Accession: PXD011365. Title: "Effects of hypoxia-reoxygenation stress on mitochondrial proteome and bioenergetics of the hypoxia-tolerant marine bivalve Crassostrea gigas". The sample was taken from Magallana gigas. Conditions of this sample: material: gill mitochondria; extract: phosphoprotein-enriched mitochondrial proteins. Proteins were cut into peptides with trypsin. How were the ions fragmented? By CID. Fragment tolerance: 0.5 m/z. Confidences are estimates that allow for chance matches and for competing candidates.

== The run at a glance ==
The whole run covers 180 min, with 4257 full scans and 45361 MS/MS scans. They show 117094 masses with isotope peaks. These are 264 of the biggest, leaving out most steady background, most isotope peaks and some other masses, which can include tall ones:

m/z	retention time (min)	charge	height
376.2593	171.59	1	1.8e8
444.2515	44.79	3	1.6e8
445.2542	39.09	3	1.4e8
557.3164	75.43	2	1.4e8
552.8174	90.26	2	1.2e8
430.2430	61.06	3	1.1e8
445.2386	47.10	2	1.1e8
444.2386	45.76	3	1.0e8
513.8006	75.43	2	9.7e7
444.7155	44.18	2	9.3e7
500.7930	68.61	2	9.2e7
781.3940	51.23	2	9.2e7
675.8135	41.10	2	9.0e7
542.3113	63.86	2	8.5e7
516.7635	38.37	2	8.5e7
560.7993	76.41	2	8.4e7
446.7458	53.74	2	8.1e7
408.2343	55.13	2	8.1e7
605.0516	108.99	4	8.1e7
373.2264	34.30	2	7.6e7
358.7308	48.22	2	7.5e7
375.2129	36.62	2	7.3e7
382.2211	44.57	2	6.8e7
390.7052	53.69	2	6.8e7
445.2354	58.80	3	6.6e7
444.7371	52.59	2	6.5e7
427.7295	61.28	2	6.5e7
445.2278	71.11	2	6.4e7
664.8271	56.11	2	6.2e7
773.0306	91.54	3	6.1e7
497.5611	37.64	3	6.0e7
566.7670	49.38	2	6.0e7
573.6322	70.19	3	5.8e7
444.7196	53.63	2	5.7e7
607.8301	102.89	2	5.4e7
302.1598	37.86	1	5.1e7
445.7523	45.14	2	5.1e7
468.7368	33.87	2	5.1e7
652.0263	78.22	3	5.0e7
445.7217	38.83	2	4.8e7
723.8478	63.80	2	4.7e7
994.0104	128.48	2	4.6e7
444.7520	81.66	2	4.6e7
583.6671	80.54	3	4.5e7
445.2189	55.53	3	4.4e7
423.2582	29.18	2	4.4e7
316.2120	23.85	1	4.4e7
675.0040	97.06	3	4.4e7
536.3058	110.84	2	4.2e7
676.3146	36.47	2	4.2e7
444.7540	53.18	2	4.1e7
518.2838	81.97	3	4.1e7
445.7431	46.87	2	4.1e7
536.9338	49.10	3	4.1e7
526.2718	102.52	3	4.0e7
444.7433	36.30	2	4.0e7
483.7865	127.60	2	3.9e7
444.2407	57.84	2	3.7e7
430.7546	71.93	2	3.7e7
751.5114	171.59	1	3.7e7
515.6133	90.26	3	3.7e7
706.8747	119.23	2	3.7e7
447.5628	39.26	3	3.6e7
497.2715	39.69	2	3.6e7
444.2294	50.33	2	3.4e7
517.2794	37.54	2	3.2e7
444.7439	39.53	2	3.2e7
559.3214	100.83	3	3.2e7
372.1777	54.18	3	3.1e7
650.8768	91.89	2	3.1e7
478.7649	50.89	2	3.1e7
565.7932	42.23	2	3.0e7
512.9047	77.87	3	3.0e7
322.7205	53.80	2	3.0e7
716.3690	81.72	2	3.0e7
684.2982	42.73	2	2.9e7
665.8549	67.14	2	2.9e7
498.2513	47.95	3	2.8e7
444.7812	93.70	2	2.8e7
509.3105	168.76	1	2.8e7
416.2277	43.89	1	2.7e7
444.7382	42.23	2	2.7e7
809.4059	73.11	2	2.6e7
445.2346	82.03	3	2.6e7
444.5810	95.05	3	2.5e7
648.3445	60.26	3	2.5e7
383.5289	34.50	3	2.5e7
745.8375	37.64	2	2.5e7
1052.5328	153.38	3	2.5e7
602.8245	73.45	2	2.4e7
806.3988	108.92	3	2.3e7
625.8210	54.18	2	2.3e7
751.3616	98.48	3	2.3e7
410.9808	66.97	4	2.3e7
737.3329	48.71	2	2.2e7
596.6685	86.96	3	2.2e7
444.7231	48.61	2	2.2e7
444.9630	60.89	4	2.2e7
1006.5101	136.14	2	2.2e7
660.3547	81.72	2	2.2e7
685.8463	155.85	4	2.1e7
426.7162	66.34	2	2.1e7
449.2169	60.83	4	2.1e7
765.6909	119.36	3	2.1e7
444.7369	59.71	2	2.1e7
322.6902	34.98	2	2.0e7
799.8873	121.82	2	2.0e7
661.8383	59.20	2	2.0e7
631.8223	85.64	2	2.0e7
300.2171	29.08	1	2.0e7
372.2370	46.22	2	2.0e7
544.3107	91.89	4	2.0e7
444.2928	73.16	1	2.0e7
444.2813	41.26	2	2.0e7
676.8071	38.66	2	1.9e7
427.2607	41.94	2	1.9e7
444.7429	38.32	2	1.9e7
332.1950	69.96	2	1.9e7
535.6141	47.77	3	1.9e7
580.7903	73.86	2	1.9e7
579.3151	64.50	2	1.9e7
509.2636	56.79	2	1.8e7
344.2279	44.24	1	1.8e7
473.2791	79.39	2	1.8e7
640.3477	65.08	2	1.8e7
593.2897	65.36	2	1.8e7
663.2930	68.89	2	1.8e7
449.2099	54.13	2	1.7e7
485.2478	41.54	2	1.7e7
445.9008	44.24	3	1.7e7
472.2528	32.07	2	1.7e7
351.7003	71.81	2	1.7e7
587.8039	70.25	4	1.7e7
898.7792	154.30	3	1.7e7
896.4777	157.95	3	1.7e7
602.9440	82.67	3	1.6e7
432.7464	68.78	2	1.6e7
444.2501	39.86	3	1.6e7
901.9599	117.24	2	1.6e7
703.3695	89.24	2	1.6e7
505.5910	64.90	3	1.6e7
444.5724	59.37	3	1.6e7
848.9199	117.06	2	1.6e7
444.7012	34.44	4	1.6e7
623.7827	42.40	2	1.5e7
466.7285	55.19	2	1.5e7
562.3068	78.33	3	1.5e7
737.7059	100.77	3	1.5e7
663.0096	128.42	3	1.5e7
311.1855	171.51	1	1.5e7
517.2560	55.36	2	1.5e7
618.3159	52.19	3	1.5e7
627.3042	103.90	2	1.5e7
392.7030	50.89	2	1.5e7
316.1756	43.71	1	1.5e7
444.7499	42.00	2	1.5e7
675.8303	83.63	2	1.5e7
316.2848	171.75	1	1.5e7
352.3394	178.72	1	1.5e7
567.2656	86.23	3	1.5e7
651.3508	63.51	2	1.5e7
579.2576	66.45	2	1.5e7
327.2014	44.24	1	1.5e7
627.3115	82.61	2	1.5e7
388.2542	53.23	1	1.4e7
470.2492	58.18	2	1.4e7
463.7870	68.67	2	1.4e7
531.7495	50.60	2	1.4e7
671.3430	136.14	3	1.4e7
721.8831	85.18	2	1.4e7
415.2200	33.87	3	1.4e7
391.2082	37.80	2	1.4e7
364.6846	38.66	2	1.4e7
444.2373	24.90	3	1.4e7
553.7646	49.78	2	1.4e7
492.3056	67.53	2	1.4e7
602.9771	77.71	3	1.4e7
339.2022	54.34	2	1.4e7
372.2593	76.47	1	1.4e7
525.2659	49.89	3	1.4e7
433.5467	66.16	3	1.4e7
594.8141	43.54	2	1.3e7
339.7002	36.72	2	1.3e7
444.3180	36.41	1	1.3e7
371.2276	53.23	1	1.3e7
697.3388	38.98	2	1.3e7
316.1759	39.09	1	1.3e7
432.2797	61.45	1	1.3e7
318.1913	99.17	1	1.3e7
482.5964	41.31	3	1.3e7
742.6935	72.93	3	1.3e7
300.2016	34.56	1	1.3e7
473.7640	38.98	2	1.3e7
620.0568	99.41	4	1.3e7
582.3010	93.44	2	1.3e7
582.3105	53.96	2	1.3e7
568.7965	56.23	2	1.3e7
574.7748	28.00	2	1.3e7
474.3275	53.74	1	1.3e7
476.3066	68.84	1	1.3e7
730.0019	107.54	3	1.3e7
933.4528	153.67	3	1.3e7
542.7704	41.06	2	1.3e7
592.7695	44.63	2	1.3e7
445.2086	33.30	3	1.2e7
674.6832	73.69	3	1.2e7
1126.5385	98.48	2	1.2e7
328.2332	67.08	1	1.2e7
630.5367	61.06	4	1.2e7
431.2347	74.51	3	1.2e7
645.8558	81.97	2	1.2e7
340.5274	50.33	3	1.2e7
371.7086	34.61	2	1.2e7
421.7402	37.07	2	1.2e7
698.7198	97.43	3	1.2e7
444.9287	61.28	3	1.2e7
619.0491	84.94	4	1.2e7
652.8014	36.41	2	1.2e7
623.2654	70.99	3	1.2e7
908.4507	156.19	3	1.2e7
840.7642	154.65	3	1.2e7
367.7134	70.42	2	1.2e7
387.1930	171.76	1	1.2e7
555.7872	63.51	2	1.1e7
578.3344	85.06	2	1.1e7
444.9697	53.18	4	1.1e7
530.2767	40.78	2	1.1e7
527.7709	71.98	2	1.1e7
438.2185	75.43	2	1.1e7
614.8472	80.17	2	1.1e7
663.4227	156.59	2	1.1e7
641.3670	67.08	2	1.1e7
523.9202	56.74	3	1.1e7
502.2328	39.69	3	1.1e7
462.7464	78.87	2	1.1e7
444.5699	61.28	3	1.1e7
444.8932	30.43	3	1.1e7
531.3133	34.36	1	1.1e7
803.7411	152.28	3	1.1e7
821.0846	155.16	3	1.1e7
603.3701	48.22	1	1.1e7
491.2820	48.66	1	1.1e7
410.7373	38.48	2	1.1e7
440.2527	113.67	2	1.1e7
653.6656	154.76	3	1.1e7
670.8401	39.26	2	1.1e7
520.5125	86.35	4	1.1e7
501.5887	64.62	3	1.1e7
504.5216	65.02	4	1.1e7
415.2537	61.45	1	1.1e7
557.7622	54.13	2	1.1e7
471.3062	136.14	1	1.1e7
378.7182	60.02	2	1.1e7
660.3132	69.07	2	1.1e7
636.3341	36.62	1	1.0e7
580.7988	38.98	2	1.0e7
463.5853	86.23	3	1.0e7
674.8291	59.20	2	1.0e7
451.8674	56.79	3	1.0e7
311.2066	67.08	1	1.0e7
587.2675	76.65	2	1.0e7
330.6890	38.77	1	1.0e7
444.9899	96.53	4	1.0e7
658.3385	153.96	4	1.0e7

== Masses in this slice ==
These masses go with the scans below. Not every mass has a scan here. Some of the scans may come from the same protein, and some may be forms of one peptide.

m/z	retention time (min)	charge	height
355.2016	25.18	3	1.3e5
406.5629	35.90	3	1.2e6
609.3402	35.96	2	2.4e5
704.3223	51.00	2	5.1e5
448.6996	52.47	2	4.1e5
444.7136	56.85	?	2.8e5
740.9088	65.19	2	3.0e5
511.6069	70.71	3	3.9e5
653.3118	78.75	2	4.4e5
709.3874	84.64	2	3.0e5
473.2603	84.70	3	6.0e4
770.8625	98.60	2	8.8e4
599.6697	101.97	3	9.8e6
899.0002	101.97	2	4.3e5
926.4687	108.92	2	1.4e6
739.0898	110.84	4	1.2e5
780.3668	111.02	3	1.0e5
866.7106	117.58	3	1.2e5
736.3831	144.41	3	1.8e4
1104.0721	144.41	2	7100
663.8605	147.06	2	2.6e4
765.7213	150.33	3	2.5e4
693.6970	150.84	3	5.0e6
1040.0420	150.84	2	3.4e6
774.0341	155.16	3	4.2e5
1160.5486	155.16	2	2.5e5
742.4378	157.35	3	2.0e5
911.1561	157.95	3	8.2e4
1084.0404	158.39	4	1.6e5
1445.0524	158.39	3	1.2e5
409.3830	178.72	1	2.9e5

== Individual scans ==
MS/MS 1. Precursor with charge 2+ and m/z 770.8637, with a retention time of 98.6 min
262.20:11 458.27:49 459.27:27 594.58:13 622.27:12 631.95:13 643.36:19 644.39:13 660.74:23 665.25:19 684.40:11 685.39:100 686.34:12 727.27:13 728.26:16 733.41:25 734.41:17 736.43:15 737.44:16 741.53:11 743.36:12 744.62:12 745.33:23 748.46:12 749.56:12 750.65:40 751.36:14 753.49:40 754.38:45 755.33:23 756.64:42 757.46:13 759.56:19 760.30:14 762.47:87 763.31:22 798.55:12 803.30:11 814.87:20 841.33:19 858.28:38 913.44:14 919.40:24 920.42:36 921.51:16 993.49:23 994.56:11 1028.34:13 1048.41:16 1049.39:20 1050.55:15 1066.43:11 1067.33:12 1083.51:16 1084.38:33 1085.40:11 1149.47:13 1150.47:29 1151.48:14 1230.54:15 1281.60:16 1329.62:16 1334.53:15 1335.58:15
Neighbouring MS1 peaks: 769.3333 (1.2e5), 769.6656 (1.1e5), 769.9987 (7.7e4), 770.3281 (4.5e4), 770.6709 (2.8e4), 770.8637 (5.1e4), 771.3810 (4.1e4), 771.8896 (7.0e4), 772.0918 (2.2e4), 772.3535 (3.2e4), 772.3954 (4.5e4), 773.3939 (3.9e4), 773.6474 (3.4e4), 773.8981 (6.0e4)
Interpreted peaks:
262.20,y2 +DK
458.27,y4 +PV
643.36,y6 +NA
919.40,y8 +FE
1048.41,y9 +E
1149.47,y10 +T
631.95,y11 2+ +I
622.27,b5
1083.51,b9
751.36,b6-H2O
1066.43,b9-NH3
Hits:
* YDITEFENAPVDK [almost certain, 99%]

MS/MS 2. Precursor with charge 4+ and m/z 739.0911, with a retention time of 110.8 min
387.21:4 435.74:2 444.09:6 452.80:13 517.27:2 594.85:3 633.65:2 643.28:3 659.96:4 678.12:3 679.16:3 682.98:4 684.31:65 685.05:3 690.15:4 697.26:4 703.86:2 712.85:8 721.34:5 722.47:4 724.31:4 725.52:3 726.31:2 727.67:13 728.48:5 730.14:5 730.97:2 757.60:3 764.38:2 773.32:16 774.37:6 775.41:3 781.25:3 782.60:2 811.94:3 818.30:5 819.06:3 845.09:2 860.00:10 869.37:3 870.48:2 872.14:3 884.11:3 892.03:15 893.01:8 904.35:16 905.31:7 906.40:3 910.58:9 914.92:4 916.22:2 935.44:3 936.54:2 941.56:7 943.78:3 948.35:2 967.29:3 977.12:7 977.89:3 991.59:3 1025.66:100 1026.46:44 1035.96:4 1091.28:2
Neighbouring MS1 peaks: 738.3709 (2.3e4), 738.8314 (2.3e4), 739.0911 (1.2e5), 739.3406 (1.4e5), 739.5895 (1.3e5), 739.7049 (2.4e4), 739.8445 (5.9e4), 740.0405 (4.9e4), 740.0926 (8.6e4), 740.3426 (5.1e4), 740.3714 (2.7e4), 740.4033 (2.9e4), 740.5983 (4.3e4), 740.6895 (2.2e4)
Interpreted peaks:
892.03,y14 2+
1025.66,y17 2+ +PAV
684.31,y17 3+
727.67,y18 3+ +M
904.35,b7
452.80,b7 2+
773.32,y6 or b6
905.31,b7 isotope
Hits:
* DHYTQQMPAVFQQMQSMEENRINK [almost certain, 99%]

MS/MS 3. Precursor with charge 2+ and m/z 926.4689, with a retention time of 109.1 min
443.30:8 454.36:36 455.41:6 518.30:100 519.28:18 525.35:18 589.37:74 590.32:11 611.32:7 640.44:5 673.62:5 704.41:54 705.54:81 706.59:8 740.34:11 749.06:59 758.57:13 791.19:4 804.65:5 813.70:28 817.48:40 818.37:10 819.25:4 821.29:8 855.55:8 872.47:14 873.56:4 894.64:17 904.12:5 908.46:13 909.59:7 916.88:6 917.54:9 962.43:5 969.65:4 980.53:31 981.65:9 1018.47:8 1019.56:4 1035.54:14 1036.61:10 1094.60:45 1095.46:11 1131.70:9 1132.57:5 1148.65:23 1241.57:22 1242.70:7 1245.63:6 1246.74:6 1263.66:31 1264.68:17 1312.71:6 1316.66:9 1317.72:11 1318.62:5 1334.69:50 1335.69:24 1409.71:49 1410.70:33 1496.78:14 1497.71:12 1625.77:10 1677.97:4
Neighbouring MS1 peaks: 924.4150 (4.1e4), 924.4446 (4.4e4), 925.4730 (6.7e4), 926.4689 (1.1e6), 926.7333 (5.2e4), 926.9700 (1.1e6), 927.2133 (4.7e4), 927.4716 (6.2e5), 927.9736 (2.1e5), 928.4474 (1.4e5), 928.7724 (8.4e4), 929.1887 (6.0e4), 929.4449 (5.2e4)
Interpreted peaks:
518.30,y4
589.37,y5 +A
704.41,y6 +D
817.48,y7 +L
980.53,y8 +Y
1094.60,y9 +N
1241.57,y10 +F
1312.71,y11 +A
1409.71,y12 +P
705.54,y12 2+
1496.78,y13 +S
749.06,y13 2+
1625.77,y14 +E
813.70,y14 2+
443.30,b4
611.32,b6 +PA
758.57,b7 +F
872.47,b8 +N
1035.54,b9 +Y
1148.65,b10 +L
1263.66,b11 +D
1334.69,b12 +A
1677.97,b15 +PVM[Oxidation]
962.43,y8-H2O
740.34,b7-H2O
855.55,b8-NH3
1018.47,b9-NH3
1131.70,b10-NH3
1245.63,b11-H2O
1316.66,b12-H2O
1317.72,b12-NH3
917.54,prec-H2O 2+
519.28,y4 isotope
590.32,y5 isotope
818.37,y7 isotope
873.56,b8 isotope
981.65,y8 isotope
1019.56,b9-NH3 isotope
1036.61,b9 isotope
1095.46,y9 isotope
1132.57,b10-NH3 isotope
1242.70,y10 isotope
1264.68,b11 isotope
1318.62,b12-NH3 isotope
1335.69,b12 isotope
1410.70,y12 isotope
1497.71,y13 isotope
Hits:
* IIESPAFNYLDAPVM[Oxidation]R [almost certain, 99%]

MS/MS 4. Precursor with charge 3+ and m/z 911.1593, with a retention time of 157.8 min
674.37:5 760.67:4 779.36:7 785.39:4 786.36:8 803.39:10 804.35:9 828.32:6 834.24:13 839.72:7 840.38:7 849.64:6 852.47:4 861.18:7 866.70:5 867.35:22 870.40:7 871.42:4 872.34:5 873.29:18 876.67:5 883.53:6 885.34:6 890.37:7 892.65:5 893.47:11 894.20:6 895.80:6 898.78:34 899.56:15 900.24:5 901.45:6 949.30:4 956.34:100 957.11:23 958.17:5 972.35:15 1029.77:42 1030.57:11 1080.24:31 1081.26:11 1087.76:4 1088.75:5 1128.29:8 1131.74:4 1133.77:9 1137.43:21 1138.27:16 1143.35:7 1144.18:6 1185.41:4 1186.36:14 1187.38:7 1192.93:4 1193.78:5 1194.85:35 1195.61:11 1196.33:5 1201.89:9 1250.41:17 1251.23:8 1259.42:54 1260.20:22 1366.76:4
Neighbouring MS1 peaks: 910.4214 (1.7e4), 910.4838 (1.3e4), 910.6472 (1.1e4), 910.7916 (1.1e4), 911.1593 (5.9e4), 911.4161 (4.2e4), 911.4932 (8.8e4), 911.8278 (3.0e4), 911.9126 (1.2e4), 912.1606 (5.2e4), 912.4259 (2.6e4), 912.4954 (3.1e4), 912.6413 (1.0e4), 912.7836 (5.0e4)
Interpreted peaks:
898.78,y8
956.34,y17 2+
1029.77,y18 2+ +F
1080.24,y19 2+ +T
1137.43,y20 2+ +N
1194.85,y21 2+ +D
674.37,b6
803.39,b7-H2O
1186.36,b21-H2O 2+ or y21-NH3 2+
1250.41,b22-H2O 2+ or y22-H2O 2+
1259.42,y22 2+ or b22 2+
Hits:
* TLEDNTFPQVFNIVNTVKQSLKVP [highly likely, 90%]

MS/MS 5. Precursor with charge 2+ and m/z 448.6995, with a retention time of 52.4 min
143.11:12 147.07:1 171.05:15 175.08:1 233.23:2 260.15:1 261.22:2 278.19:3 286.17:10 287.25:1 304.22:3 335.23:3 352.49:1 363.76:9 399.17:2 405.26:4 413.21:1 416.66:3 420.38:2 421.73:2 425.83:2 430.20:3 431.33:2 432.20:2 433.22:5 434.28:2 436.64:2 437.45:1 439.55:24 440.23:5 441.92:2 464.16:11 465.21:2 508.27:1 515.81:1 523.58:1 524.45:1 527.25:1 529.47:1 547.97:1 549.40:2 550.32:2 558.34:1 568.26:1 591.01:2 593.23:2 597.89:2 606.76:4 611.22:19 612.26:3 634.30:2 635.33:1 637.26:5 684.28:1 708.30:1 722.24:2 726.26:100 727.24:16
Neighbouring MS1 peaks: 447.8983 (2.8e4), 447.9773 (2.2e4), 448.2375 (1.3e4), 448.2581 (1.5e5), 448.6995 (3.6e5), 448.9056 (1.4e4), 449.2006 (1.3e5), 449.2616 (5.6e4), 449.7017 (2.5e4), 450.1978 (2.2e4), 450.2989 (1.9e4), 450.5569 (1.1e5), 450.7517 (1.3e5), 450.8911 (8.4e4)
Interpreted peaks:
304.22,y2 +ER
464.16,y3 +C[Carbamidomethyl]
611.22,y4 +F
726.26,y5 +D
363.76,y5 2+
171.05,b2 +GI
433.22,b4 +DF
143.11,a2
405.26,a4
286.17,b3 or y2-H2O
439.55,prec-H2O 2+
434.28,b4 isotope
465.21,y3 isotope
612.26,y4 isotope
727.24,y5 isotope
Hits:
* GIDFC[Carbamidomethyl]ER [almost certain, 99%]

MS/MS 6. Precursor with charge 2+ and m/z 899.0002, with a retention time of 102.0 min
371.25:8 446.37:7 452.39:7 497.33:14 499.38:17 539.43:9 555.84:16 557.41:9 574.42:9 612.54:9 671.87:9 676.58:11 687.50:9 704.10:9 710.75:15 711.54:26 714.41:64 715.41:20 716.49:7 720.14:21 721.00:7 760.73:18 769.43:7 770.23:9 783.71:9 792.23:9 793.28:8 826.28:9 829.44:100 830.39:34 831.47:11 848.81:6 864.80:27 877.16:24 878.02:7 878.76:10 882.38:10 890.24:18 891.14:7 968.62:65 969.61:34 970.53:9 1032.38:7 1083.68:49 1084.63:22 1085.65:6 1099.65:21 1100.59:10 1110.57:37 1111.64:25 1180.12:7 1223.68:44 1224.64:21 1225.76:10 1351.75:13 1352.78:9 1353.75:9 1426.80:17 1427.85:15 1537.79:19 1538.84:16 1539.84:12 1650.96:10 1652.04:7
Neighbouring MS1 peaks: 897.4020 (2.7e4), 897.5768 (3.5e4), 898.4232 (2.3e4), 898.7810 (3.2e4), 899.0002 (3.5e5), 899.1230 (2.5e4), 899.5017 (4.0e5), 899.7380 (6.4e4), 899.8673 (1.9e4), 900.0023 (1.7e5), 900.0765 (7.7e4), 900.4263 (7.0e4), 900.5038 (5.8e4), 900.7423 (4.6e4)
Interpreted peaks:
446.37,y4
574.42,y5 +Q
687.50,y6 +I
968.62,y9 +API
1083.68,y10 +D
1426.80,y13 +PMD
792.23,y14 2+ +R
848.81,y15 2+ +L
371.25,b3 +TLR
714.41,b6 +PMD
829.44,b7 +D
499.38,b9 2+ +AP
1110.57,b10 +I
555.84,b10 2+
1223.68,b11 +I
612.54,b11 2+
1351.75,b12 +Q
676.58,b12 2+
720.14,b13 2+ +S
1537.79,b14 +V
769.43,b14 2+
1650.96,b15 +I
557.41,y5-NH3
882.38,b8-H2O
890.24,prec-H2O 2+
715.41,b6 isotope
830.39,b7 isotope
969.61,y9 isotope
1084.63,y10 isotope
1111.64,b10 isotope
1224.64,b11 isotope
1352.78,b12 isotope
1427.85,y13 isotope
1538.84,b14 isotope
1652.04,b15 isotope
Hits:
* TLRPMDDAPIIQSVIK [almost certain, 99%]

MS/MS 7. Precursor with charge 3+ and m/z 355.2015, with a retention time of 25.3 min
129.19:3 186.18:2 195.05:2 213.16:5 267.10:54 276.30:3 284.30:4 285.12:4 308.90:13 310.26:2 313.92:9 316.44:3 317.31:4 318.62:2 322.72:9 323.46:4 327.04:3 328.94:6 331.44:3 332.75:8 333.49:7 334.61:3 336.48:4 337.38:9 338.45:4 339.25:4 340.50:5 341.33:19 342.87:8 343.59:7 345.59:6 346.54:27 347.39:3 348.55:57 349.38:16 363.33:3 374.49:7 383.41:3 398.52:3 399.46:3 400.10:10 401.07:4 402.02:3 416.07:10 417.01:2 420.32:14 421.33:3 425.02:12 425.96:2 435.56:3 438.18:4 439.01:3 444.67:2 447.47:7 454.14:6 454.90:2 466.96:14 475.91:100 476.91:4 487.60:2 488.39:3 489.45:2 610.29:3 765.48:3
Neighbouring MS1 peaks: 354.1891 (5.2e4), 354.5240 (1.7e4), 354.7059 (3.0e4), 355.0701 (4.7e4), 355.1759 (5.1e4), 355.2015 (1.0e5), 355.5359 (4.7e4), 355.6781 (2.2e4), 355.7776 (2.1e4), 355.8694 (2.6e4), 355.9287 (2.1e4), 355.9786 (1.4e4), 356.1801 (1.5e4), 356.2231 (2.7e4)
Interpreted peaks:
276.30,y2 +TR
363.33,y3 +S
420.32,y4 +G
765.48,y7 +PTF
475.91,y9 2+ +GK
322.72,b6 2+
466.96,y9-H2O 2+
313.92,b6-H2O 2+
421.33,y4 isotope
Hits:
* IGKPTFGSTR [almost certain, 99%]

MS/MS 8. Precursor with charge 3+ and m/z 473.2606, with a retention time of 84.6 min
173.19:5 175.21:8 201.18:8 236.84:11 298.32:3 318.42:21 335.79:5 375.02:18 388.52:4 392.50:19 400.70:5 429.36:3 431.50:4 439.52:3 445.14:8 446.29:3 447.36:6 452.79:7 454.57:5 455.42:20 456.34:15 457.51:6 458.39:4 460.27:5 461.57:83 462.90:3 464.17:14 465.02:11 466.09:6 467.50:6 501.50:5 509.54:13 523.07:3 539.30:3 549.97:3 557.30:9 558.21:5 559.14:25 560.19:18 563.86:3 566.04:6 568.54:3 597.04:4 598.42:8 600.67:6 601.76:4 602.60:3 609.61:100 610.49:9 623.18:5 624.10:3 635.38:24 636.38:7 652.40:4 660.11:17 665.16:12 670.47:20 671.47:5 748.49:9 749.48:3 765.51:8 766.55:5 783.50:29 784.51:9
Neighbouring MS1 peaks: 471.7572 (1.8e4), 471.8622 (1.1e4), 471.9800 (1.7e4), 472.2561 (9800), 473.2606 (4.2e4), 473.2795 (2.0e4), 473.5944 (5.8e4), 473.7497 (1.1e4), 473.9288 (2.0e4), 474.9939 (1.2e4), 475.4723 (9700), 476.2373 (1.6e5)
Interpreted peaks:
175.21,y1 +R
236.84,y4 2+ +PAE
635.38,y5 +Y
318.42,y5 2+
748.49,y6 +I
375.02,y6 2+
609.61,y10 2+
201.18,b2 +TV
557.30,b5 +NEI
670.47,b6 +I
335.79,b6 2+
783.50,b7 +I
392.50,b7 2+
539.30,b5-H2O
652.40,b6-H2O
765.51,b7-H2O
173.19,a2
636.38,y5 isotope
671.47,b6 isotope
749.48,y6 isotope
766.55,b7-H2O isotope
784.51,b7 isotope
Hits:
* TVNEIIIYPAER [almost certain, 99%]

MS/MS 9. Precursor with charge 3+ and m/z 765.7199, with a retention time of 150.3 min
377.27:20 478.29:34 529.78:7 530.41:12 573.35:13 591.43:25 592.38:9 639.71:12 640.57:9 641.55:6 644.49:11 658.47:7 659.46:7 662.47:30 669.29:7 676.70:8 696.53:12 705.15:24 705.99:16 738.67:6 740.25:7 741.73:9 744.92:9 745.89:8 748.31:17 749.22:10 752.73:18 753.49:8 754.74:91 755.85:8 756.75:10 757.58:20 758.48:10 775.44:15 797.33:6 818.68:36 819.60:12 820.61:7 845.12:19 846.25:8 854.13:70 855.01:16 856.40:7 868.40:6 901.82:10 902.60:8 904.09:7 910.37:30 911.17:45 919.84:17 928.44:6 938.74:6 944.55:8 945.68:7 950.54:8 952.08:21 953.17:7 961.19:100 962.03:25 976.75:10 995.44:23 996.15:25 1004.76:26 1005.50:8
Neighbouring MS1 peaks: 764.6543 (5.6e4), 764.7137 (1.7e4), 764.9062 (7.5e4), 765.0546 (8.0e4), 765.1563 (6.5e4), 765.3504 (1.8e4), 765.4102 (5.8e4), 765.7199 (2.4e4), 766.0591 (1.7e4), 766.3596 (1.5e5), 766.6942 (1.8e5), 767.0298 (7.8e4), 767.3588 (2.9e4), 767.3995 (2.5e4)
Interpreted peaks: no assignments
Hits: unknown

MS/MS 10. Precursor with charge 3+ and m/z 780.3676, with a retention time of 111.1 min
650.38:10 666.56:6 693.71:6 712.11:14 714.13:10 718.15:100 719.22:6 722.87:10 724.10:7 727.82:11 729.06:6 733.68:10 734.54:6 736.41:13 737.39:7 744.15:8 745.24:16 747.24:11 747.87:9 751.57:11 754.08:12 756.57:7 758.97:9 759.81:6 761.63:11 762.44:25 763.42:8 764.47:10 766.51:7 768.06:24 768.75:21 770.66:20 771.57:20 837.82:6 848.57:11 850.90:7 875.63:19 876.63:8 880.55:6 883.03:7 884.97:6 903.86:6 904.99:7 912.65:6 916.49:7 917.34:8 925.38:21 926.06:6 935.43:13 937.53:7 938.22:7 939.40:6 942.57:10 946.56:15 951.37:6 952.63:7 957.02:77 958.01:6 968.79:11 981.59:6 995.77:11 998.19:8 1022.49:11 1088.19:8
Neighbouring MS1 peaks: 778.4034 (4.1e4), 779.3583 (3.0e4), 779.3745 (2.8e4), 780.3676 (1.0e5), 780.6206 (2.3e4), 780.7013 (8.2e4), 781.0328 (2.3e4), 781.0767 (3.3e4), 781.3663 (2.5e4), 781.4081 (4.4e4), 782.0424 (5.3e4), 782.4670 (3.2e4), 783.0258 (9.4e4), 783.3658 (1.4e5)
Interpreted peaks:
848.57,y8
935.43,y9 +S
1022.49,y10 +S
946.56,b19 2+
Hits:
* DASESPANTPFSLSSDDGIVTTK [highly likely, 90%]

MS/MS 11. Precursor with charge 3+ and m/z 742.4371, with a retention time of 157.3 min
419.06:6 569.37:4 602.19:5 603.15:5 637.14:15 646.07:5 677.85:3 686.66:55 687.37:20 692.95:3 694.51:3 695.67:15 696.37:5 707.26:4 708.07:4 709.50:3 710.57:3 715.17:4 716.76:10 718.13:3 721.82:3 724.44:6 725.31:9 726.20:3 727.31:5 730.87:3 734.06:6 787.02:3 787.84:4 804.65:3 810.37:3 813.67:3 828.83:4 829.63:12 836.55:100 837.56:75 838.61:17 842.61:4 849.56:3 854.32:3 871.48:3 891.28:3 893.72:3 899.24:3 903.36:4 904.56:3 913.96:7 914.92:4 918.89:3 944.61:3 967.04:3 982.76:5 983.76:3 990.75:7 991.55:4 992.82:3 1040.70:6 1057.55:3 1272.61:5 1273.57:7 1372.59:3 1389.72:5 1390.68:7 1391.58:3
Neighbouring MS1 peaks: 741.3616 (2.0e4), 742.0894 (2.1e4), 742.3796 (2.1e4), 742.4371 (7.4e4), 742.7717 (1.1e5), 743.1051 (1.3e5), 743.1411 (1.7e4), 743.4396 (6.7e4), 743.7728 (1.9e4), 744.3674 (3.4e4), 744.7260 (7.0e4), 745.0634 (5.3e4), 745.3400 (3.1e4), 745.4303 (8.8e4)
Interpreted peaks:
569.37,y5
836.55,y8 +PGI
1389.72,b14
695.67,b14 2+
637.14,b13-H2O 2+
686.66,b14-H2O 2+
Hits:
* MIGVGSADVLLFSVPGIPLIVK [about even, 60%]
* none of these [about even, 40%]

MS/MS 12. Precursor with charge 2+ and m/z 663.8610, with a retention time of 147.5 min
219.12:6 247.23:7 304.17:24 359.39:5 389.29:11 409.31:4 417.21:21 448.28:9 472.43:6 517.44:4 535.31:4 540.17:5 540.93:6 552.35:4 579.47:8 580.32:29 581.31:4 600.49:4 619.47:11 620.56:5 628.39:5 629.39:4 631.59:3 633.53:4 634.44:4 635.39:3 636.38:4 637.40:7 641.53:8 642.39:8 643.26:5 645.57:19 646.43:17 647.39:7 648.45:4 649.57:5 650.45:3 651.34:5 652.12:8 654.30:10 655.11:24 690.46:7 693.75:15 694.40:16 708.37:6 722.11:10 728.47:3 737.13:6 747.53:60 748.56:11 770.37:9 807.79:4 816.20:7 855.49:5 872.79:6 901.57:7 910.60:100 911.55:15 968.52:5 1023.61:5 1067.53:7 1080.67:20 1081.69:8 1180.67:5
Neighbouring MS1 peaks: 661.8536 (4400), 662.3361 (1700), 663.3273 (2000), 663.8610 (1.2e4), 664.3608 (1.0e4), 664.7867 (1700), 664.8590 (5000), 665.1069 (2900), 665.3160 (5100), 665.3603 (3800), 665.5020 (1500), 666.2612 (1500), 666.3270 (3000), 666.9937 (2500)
Interpreted peaks:
359.39,y3 +VLK
472.43,y4 +I
619.47,y5 +F
690.46,y6 +A
747.53,y7 +G
910.60,y8 +Y
1023.61,y9 +L
1080.67,y10 +G
540.93,y10 2+
247.23,b2 +DM
304.17,b3 +G
417.21,b4 +L
580.32,b5 +Y
637.40,b6 +G
708.37,b7 +A
855.49,b8 +F
968.52,b9 +I
1067.53,b10 +V
1180.67,b11 +L
219.12,a2
389.29,a4
552.35,a5
655.11,prec-H2O 2+
581.31,b5 isotope
620.56,y5 isotope
748.56,y7 isotope
911.55,y8 isotope
1081.69,y10 isotope
Hits:
* DMGLYGAFIVLK [almost certain, 99%]

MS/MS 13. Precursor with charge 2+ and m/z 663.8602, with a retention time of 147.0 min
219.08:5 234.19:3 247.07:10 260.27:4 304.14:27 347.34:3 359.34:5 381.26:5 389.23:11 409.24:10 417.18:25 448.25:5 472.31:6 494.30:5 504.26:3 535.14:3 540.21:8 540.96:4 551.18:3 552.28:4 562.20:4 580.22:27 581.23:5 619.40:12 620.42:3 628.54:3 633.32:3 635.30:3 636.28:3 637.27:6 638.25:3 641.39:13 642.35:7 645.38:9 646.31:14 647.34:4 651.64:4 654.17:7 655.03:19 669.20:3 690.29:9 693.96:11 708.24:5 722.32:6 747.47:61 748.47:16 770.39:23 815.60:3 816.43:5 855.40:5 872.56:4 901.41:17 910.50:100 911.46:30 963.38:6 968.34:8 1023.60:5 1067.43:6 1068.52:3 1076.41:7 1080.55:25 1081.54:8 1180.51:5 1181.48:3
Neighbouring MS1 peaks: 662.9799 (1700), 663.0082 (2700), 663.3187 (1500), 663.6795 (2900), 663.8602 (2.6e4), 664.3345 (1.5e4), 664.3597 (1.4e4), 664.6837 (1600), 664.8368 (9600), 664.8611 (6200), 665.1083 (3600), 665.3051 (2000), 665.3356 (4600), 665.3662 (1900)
The same precursor as scan 12. The peaks in common include scan 12's b11, y3, y4, y5, y7, y8, y9 and y10.
Interpreted peaks:
260.27,y2 +LK
359.34,y3 +V
472.31,y4 +I
619.40,y5 +F
747.47,y7 +GA
910.50,y8 +Y
1023.60,y9 +L
1080.55,y10 +G
247.07,b2 +DM
304.14,b3 +G
417.18,b4 +L
580.22,b5 +Y
637.27,b6 +G
708.24,b7 +A
855.40,b8 +F
968.34,b9 +I
1067.43,b10 +V
1180.51,b11 +L
562.20,b5-H2O
219.08,a2
389.23,a4
552.28,a5
690.29,b7-H2O or y6
655.03,prec-H2O 2+
581.23,b5 isotope
620.42,y5 isotope
638.25,b6 isotope
748.47,y7 isotope
911.46,y8 isotope
1068.52,b10 isotope
1081.54,y10 isotope
1181.48,b11 isotope
Hits:
* DMGLYGAFIVLK [almost certain, 99%]

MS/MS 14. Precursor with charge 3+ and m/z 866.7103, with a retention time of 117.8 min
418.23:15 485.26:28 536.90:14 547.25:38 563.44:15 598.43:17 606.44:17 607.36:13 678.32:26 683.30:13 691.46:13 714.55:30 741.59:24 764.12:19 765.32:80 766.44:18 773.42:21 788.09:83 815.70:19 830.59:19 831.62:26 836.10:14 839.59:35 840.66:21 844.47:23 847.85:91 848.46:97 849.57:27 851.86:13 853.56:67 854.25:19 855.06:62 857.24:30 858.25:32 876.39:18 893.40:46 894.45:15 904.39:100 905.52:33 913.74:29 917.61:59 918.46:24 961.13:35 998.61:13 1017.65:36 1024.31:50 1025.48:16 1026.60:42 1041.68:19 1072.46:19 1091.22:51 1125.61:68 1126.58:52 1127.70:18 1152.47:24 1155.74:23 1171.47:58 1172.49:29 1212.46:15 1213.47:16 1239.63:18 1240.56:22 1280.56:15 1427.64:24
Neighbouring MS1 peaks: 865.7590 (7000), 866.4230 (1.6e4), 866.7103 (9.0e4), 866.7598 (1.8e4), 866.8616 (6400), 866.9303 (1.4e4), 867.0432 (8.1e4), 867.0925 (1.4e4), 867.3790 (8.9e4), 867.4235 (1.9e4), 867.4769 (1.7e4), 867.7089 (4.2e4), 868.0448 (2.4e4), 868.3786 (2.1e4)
Against scan 2, this peptide measures about 355.23 Da lighter. Shared peaks include scan 2's b7. Moved by the same mass, divided by the ion's charge: that scan's y14 2+ to 714.55 (y11 2+ here), y17 2+ to 847.85 (y14 2+ here).
Interpreted peaks:
418.23,y3 +ENR
547.25,y4 +E
678.32,y5 +M
765.32,y6 +S
893.40,y7 +Q
1024.31,y8 +M
1152.47,y9 +Q
1280.56,y10 +Q
1427.64,y11 +F
714.55,y11 2+
764.12,y12 2+ +V
847.85,y14 2+ +PA
913.74,y15 2+ +M
1041.68,y17 2+ +QQ
773.42,b6
904.39,b7 +M
1072.46,b9 +PA
536.90,b9 2+
1171.47,b10 +V
788.09,b13 2+ +FQQ
853.56,b14 2+ +M
917.61,b15 2+ +Q
961.13,b16 2+ +S
1026.60,b17 2+ +M
1091.22,b18 2+ +E
1155.74,b19 2+ +E
1212.46,b20 2+ +N
844.47,b14-H2O 2+
1017.65,b17-H2O 2+
876.39,y7-NH3 or a7
766.44,y6 isotope
894.45,y7 isotope
905.52,b7 isotope
1025.48,y8 isotope
1172.49,b10 isotope
Hits:
* DHYTQQMPAVFQQMQSMEENR [almost certain, 99%]

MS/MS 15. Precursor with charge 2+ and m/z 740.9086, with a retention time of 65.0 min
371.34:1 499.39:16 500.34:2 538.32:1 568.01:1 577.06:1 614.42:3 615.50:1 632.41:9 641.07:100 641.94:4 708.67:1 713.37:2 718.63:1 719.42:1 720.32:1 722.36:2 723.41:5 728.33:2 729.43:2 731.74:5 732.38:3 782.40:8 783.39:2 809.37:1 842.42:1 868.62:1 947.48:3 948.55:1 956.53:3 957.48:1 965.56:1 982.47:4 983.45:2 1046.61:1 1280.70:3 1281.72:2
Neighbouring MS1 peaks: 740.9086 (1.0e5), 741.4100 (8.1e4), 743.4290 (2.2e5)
Interpreted peaks:
499.39,y4
614.42,y5 +D
956.53,y8 +NVE
1280.70,y11 +PNI
641.07,y11 2+
982.47,b9
500.34,y4 isotope
615.50,y5 isotope
957.48,y8 isotope
983.45,b9 isotope
1281.72,y11 isotope
Hits:
* SIPNINVEDPVRK [highly likely, 90%]

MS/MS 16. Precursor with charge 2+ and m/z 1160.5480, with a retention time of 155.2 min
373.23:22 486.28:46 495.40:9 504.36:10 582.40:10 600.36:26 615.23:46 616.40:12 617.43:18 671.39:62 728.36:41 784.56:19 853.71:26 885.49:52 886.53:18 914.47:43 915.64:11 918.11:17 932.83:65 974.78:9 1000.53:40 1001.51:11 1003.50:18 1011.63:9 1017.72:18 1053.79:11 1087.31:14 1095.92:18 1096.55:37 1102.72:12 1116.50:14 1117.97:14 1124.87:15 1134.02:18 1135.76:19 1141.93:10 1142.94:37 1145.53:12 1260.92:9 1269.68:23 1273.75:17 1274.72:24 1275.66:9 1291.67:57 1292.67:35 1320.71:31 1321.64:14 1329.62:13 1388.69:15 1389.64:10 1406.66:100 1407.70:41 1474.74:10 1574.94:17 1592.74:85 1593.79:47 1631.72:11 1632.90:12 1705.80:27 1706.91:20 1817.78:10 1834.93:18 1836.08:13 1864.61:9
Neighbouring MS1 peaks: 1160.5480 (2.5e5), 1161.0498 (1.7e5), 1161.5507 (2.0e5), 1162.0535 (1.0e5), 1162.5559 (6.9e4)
Interpreted peaks:
600.36,y5
671.39,y6 +A
784.56,y7 +I
885.49,y8 +T
1000.53,y9 +D
1291.67,y11 +QY
1406.66,y12 +D
1592.74,y13 +W
1705.80,y14 +L
853.71,y14 2+
1834.93,y15 +E
918.11,y15 2+
974.78,y16 2+ +I
373.23,b3 +[Acetyl]-SWG
486.28,b4 +I
615.23,b5 +E
728.36,b6 +L
914.47,b7 +W
1320.71,b10 +DQY
1145.53,y10-H2O
1274.72,y11-NH3
1388.69,y12-H2O
1817.78,y15-NH3
1011.63,b8-H2O
1631.72,b13-H2O
582.40,y10 2+ or y5-H2O
616.40,b5 isotope
886.53,y8 isotope
915.64,b7 isotope
1275.66,y11-NH3 isotope
1292.67,y11 isotope
1321.64,b10 isotope
1407.70,y12 isotope
1593.79,y13 isotope
1706.91,y14 isotope
1836.08,y15 isotope
Hits:
* [Acetyl]-SWGIELWDQYDTIASHTQK [almost certain, 99%]

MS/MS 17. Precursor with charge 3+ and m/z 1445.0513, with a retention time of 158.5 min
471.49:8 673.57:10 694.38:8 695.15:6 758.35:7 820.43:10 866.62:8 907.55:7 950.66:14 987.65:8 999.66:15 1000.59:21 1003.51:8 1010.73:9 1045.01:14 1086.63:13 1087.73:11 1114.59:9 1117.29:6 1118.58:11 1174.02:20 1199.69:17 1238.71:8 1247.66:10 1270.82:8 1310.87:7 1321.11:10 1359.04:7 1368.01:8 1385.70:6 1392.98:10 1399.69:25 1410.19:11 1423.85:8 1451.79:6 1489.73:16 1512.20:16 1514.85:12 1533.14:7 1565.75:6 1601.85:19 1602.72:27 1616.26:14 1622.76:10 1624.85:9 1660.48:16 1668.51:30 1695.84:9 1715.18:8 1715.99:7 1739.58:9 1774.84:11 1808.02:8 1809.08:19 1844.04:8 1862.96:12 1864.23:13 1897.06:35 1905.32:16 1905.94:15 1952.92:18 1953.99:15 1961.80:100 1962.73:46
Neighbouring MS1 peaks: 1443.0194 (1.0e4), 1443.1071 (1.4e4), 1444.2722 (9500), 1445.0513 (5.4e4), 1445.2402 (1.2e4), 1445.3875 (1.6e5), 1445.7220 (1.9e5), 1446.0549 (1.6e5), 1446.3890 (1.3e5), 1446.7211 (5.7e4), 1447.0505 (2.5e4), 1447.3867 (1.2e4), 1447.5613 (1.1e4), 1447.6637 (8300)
Interpreted peaks:
999.66,y9
1086.63,y10 +S
1199.69,y11 +L
1270.82,y12 +A
1399.69,y13 +E
1514.85,y14 +D
1601.85,y15 +S
1844.04,y17 +EI
1045.01,y19 2+ +PF
950.66,b9
1451.79,b13
1565.75,b14 +N
1808.02,b16 +EI
1410.19,b25 2+
1114.59,b20-H2O 2+
1087.73,y10 isotope
Hits:
* SAIRDPNPVVC[Carbamidomethyl]LENEIMYGSPFEISDEALSPDFLIPIGK [highly likely, 90%]

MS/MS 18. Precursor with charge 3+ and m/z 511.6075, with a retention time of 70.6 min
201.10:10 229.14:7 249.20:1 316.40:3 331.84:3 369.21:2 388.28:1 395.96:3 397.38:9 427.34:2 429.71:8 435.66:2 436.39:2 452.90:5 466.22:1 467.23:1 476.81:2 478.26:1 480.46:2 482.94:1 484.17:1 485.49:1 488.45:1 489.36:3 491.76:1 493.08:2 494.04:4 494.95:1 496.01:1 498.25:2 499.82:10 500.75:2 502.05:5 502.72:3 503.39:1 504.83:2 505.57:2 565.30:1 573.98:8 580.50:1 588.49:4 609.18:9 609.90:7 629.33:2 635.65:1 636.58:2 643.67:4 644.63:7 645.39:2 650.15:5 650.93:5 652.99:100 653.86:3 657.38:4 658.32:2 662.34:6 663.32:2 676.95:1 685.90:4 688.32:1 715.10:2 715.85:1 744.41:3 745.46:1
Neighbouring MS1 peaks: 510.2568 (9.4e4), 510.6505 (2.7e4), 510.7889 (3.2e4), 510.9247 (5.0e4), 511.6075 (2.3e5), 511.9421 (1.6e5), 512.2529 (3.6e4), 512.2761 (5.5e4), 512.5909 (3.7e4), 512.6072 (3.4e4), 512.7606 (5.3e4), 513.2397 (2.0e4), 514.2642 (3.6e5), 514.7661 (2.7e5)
Interpreted peaks:
662.34,y5
395.96,y6 2+ +K
452.90,y7 2+ +N
573.98,y9 2+ +EL
609.18,y10 2+ +A
652.99,y11 2+ +S
229.14,b2 +DL
436.39,b8 2+
498.25,b5-H2O
201.10,a2
663.32,y5 isotope
Hits:
* DLSAELNKPVQYR [almost certain, 99%]

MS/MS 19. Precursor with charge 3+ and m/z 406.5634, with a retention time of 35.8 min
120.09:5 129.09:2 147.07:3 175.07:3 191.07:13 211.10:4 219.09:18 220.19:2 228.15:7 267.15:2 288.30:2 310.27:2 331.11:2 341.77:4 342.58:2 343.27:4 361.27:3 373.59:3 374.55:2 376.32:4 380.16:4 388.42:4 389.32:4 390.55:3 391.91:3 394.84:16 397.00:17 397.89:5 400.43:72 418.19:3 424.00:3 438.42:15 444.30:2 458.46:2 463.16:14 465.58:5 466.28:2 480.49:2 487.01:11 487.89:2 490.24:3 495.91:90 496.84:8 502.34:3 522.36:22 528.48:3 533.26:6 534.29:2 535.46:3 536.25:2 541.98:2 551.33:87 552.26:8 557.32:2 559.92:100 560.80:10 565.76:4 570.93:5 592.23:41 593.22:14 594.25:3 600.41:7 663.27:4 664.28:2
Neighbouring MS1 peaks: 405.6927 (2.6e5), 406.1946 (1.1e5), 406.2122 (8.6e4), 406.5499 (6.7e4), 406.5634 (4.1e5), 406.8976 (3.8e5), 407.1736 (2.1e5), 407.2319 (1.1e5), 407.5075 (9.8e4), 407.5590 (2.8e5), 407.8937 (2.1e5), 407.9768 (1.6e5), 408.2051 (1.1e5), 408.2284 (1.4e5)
Interpreted peaks:
147.07,y1 +K
418.19,y4 +SLA
533.26,y5 +D
438.42,y8 2+ +TLK
495.91,y9 2+ +D
559.92,y10 2+ +Q
228.15,b2 +VQ
557.32,b5 +DTL
487.01,y9-H2O 2+
534.29,y5 isotope
Hits:
* VQDTLKDSLAK [almost certain, 99%]

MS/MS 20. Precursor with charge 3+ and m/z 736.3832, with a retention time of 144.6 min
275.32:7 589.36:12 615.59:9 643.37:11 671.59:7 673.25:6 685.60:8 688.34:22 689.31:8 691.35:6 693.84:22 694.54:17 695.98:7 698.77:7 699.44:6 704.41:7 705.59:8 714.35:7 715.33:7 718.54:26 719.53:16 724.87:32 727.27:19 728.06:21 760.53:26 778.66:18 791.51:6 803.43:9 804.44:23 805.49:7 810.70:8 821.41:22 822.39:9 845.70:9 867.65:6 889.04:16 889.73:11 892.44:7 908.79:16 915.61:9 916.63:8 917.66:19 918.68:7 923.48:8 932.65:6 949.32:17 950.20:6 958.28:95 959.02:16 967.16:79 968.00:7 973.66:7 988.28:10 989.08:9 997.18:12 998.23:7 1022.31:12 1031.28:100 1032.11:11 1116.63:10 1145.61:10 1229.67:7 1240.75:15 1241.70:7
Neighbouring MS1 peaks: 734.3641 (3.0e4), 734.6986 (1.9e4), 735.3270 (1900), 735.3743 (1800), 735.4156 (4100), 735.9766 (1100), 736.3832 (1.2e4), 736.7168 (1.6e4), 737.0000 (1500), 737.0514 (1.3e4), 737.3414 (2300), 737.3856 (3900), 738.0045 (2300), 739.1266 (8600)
Interpreted peaks:
275.32,y2 +KQ
589.36,y5 +NTV
688.34,y6 +V
915.61,y8 +NI
693.84,y12 2+
932.65,y16 2+
997.18,y17 2+ +E
821.41,b7
1145.61,b10 +PQV
760.53,b13 2+ +FNI
917.66,b16 2+ +VNT
967.16,b17 2+ +V
1031.28,b18 2+ +K
923.48,y16-H2O 2+
803.43,b7-H2O
804.44,b7-NH3
958.28,b17-H2O 2+
1022.31,b18-H2O 2+
689.31,y6 isotope
805.49,b7-NH3 isotope
822.39,b7 isotope
Hits:
* TLEDNTFPQVFNIVNTVKQ [almost certain, 99%]

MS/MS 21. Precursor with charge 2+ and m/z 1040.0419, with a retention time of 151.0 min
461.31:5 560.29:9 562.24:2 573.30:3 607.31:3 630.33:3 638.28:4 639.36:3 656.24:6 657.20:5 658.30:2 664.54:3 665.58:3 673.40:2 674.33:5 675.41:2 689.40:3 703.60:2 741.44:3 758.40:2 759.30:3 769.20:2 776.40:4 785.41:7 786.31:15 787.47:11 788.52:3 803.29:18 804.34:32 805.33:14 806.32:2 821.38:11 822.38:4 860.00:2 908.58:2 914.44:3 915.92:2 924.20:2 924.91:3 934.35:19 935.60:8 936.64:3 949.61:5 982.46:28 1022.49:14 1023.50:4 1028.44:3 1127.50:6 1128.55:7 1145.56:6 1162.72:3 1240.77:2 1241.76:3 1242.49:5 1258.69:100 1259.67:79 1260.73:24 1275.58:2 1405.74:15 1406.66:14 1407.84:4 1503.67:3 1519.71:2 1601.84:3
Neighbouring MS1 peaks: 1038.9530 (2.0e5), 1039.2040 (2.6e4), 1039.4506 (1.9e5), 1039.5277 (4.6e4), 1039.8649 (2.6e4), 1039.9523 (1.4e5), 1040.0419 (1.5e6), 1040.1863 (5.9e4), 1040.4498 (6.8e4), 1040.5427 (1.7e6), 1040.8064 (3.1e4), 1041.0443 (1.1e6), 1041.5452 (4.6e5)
Against scan 20, the neutral mass is about 128.06 Da lighter. Recurring here: scan 20's b7 and b10. Moved by the same mass: that scan's y5 to 461.31 (y4 here), y6 to 560.29 (y5 here), y8 to 787.47 (y7 here).
Interpreted peaks:
461.31,y4
560.29,y5 +V
673.40,y6 +I
787.47,y7 +N
934.35,y8 +F
1258.69,y11 +PQV
1405.74,y12 +F
573.30,b5
674.33,b6 +T
821.38,b7 +F
1145.56,b10 +PQV
1519.71,b13 +FNI
1240.77,y11-H2O
1241.76,y11-NH3
656.24,b6-H2O
803.29,b7-H2O
804.34,b7-NH3
1028.44,b9-H2O
1127.50,b10-H2O
1128.55,b10-NH3
1275.58,b11-NH3
1601.84,b14-NH3
675.41,b6 isotope
788.52,y7 isotope
805.33,b7-NH3 isotope
822.38,b7 isotope
1259.67,y11 isotope
Hits:
* TLEDNTFPQVFNIVNTVK [highly likely, 90%]

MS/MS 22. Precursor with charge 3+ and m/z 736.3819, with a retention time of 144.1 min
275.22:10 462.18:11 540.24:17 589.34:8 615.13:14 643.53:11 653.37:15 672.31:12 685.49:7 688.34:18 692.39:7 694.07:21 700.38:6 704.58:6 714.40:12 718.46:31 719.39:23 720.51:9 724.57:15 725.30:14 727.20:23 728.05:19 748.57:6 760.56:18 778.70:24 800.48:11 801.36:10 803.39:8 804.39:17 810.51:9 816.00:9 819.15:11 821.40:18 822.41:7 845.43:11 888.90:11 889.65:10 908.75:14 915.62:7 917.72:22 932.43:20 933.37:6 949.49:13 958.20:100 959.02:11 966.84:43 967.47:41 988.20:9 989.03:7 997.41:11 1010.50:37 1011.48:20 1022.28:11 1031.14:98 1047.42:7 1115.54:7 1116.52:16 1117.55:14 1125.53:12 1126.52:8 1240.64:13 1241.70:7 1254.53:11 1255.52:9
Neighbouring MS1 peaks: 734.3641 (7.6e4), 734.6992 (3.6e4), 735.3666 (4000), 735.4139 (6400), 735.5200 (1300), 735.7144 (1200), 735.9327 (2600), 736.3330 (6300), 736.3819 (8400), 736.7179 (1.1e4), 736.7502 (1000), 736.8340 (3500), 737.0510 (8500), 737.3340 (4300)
Same precursor as scan 20 and at about the same time. Shared peaks include that scan's b18 2+, y2, y5, y6, y8, y12 2+, y16 2+ and y17 2+.
Interpreted peaks:
275.22,y2 +KQ
589.34,y5 +NTV
688.34,y6 +V
915.62,y8 +NI
694.07,y12 2+
932.43,y16 2+
997.41,y17 2+ +E
821.40,b7
760.56,b13 2+
917.72,b16 2+ +VNT
966.84,b17 2+ +V
1031.14,b18 2+ +K
803.39,b7-H2O
804.39,b7-NH3
958.20,b17-H2O 2+
1022.28,b18-H2O 2+
822.41,b7 isotope
Hits:
* TLEDNTFPQVFNIVNTVKQ [almost certain, 98%]

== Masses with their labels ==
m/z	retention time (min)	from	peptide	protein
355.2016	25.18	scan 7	IGKPTFGSTR	Protocadherin Fat 4 (K1QB61)
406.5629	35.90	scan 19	VQDTLKDSLAK	Formin-binding protein 1-like protein (A0A8W8KZG0)
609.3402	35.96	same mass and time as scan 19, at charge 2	VQDTLKDSLAK	Formin-binding protein 1-like protein (A0A8W8KZG0)
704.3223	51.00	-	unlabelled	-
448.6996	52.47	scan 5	GIDFC[Carbamidomethyl]ER	Formin-binding protein 1-like protein (A0A8W8KZG0)
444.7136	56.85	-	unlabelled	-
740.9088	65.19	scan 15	SIPNINVEDPVRK	MH2 domain-containing protein (A0A8W8P4G1)
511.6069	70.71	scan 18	DLSAELNKPVQYR	Protocadherin Fat 4 (K1QB61)
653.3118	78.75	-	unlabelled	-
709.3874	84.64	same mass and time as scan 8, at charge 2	TVNEIIIYPAER	MH2 domain-containing protein (A0A8W8P4G1)
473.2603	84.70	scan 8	TVNEIIIYPAER	MH2 domain-containing protein (A0A8W8P4G1)
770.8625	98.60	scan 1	YDITEFENAPVDK	Protocadherin Fat 4 (K1QB61)
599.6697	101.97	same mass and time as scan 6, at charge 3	TLRPMDDAPIIQSVIK	Pyruvate dehydrogenase E1 component subunit beta (A0A8W8LUK7)
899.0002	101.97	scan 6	TLRPMDDAPIIQSVIK	Pyruvate dehydrogenase E1 component subunit beta (A0A8W8LUK7)
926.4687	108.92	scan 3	IIESPAFNYLDAPVM[Oxidation]R	Pyruvate dehydrogenase E1 component subunit beta (A0A8W8LUK7)
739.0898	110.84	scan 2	DHYTQQMPAVFQQMQSMEENRINK	Formin-binding protein 1-like protein (A0A8W8KZG0)
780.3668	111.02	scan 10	DASESPANTPFSLSSDDGIVTTK	Protocadherin Fat 4 (K1QB61)
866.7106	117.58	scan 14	DHYTQQMPAVFQQMQSMEENR	Formin-binding protein 1-like protein (A0A8W8KZG0)
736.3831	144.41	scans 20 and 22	TLEDNTFPQVFNIVNTVKQ	Pyruvate dehydrogenase E1 component subunit beta (A0A8W8LUK7)
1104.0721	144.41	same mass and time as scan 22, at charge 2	TLEDNTFPQVFNIVNTVKQ	Pyruvate dehydrogenase E1 component subunit beta (A0A8W8LUK7)
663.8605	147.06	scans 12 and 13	DMGLYGAFIVLK	MH2 domain-containing protein (A0A8W8P4G1)
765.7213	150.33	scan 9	unlabelled	-
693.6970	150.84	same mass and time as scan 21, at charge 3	TLEDNTFPQVFNIVNTVK	Pyruvate dehydrogenase E1 component subunit beta (A0A8W8LUK7)
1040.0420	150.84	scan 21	TLEDNTFPQVFNIVNTVK	Pyruvate dehydrogenase E1 component subunit beta (A0A8W8LUK7)
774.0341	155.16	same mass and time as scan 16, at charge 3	[Acetyl]-SWGIELWDQYDTIASHTQK	Formin-binding protein 1-like protein (A0A8W8KZG0)
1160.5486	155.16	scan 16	[Acetyl]-SWGIELWDQYDTIASHTQK	Formin-binding protein 1-like protein (A0A8W8KZG0)
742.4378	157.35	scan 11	MIGVGSADVLLFSVPGIPLIVK (uncertain)	MH2 domain-containing protein (A0A8W8P4G1), if the peptide is right
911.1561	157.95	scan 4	TLEDNTFPQVFNIVNTVKQSLKVP	Pyruvate dehydrogenase E1 component subunit beta (A0A8W8LUK7)
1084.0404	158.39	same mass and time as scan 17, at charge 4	SAIRDPNPVVC[Carbamidomethyl]LENEIMYGSPFEISDEALSPDFLIPIGK	Pyruvate dehydrogenase E1 component subunit beta (A0A8W8LUK7)
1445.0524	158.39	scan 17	SAIRDPNPVVC[Carbamidomethyl]LENEIMYGSPFEISDEALSPDFLIPIGK	Pyruvate dehydrogenase E1 component subunit beta (A0A8W8LUK7)
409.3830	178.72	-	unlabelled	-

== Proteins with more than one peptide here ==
- Scans 1, 7, 10 and 18: 4 peptides of Protocadherin Fat 4 (CGI_10011029, K1QB61, Magallana gigas). These scans cover residues 5589-5611, 6233-6255 and 6257-6269 of its 6554 residues.
- Scans 2, 5, 14, 16 and 19: 5 peptides of Formin-binding protein 1-like protein (A0A8W8KZG0, Magallana gigas). These scans cover residues 2-27, 122-132 and 202-225 of its 596 residues.
- Scans 3, 4, 6, 17, 20, 21 and 22: 6 peptides of Pyruvate dehydrogenase E1 component subunit beta (A0A8W8LUK7, Magallana gigas). These scans cover residues 196-234, 277-292, 316-331 and 344-367 of its 367 residues.
- Scans 8, 12, 13 and 15: 3 peptides of MH2 domain-containing protein (A0A8W8P4G1, Magallana gigas). These scans cover residues 374-385, 489-500 and 740-752 of its 884 residues. Scan 11 may belong here too.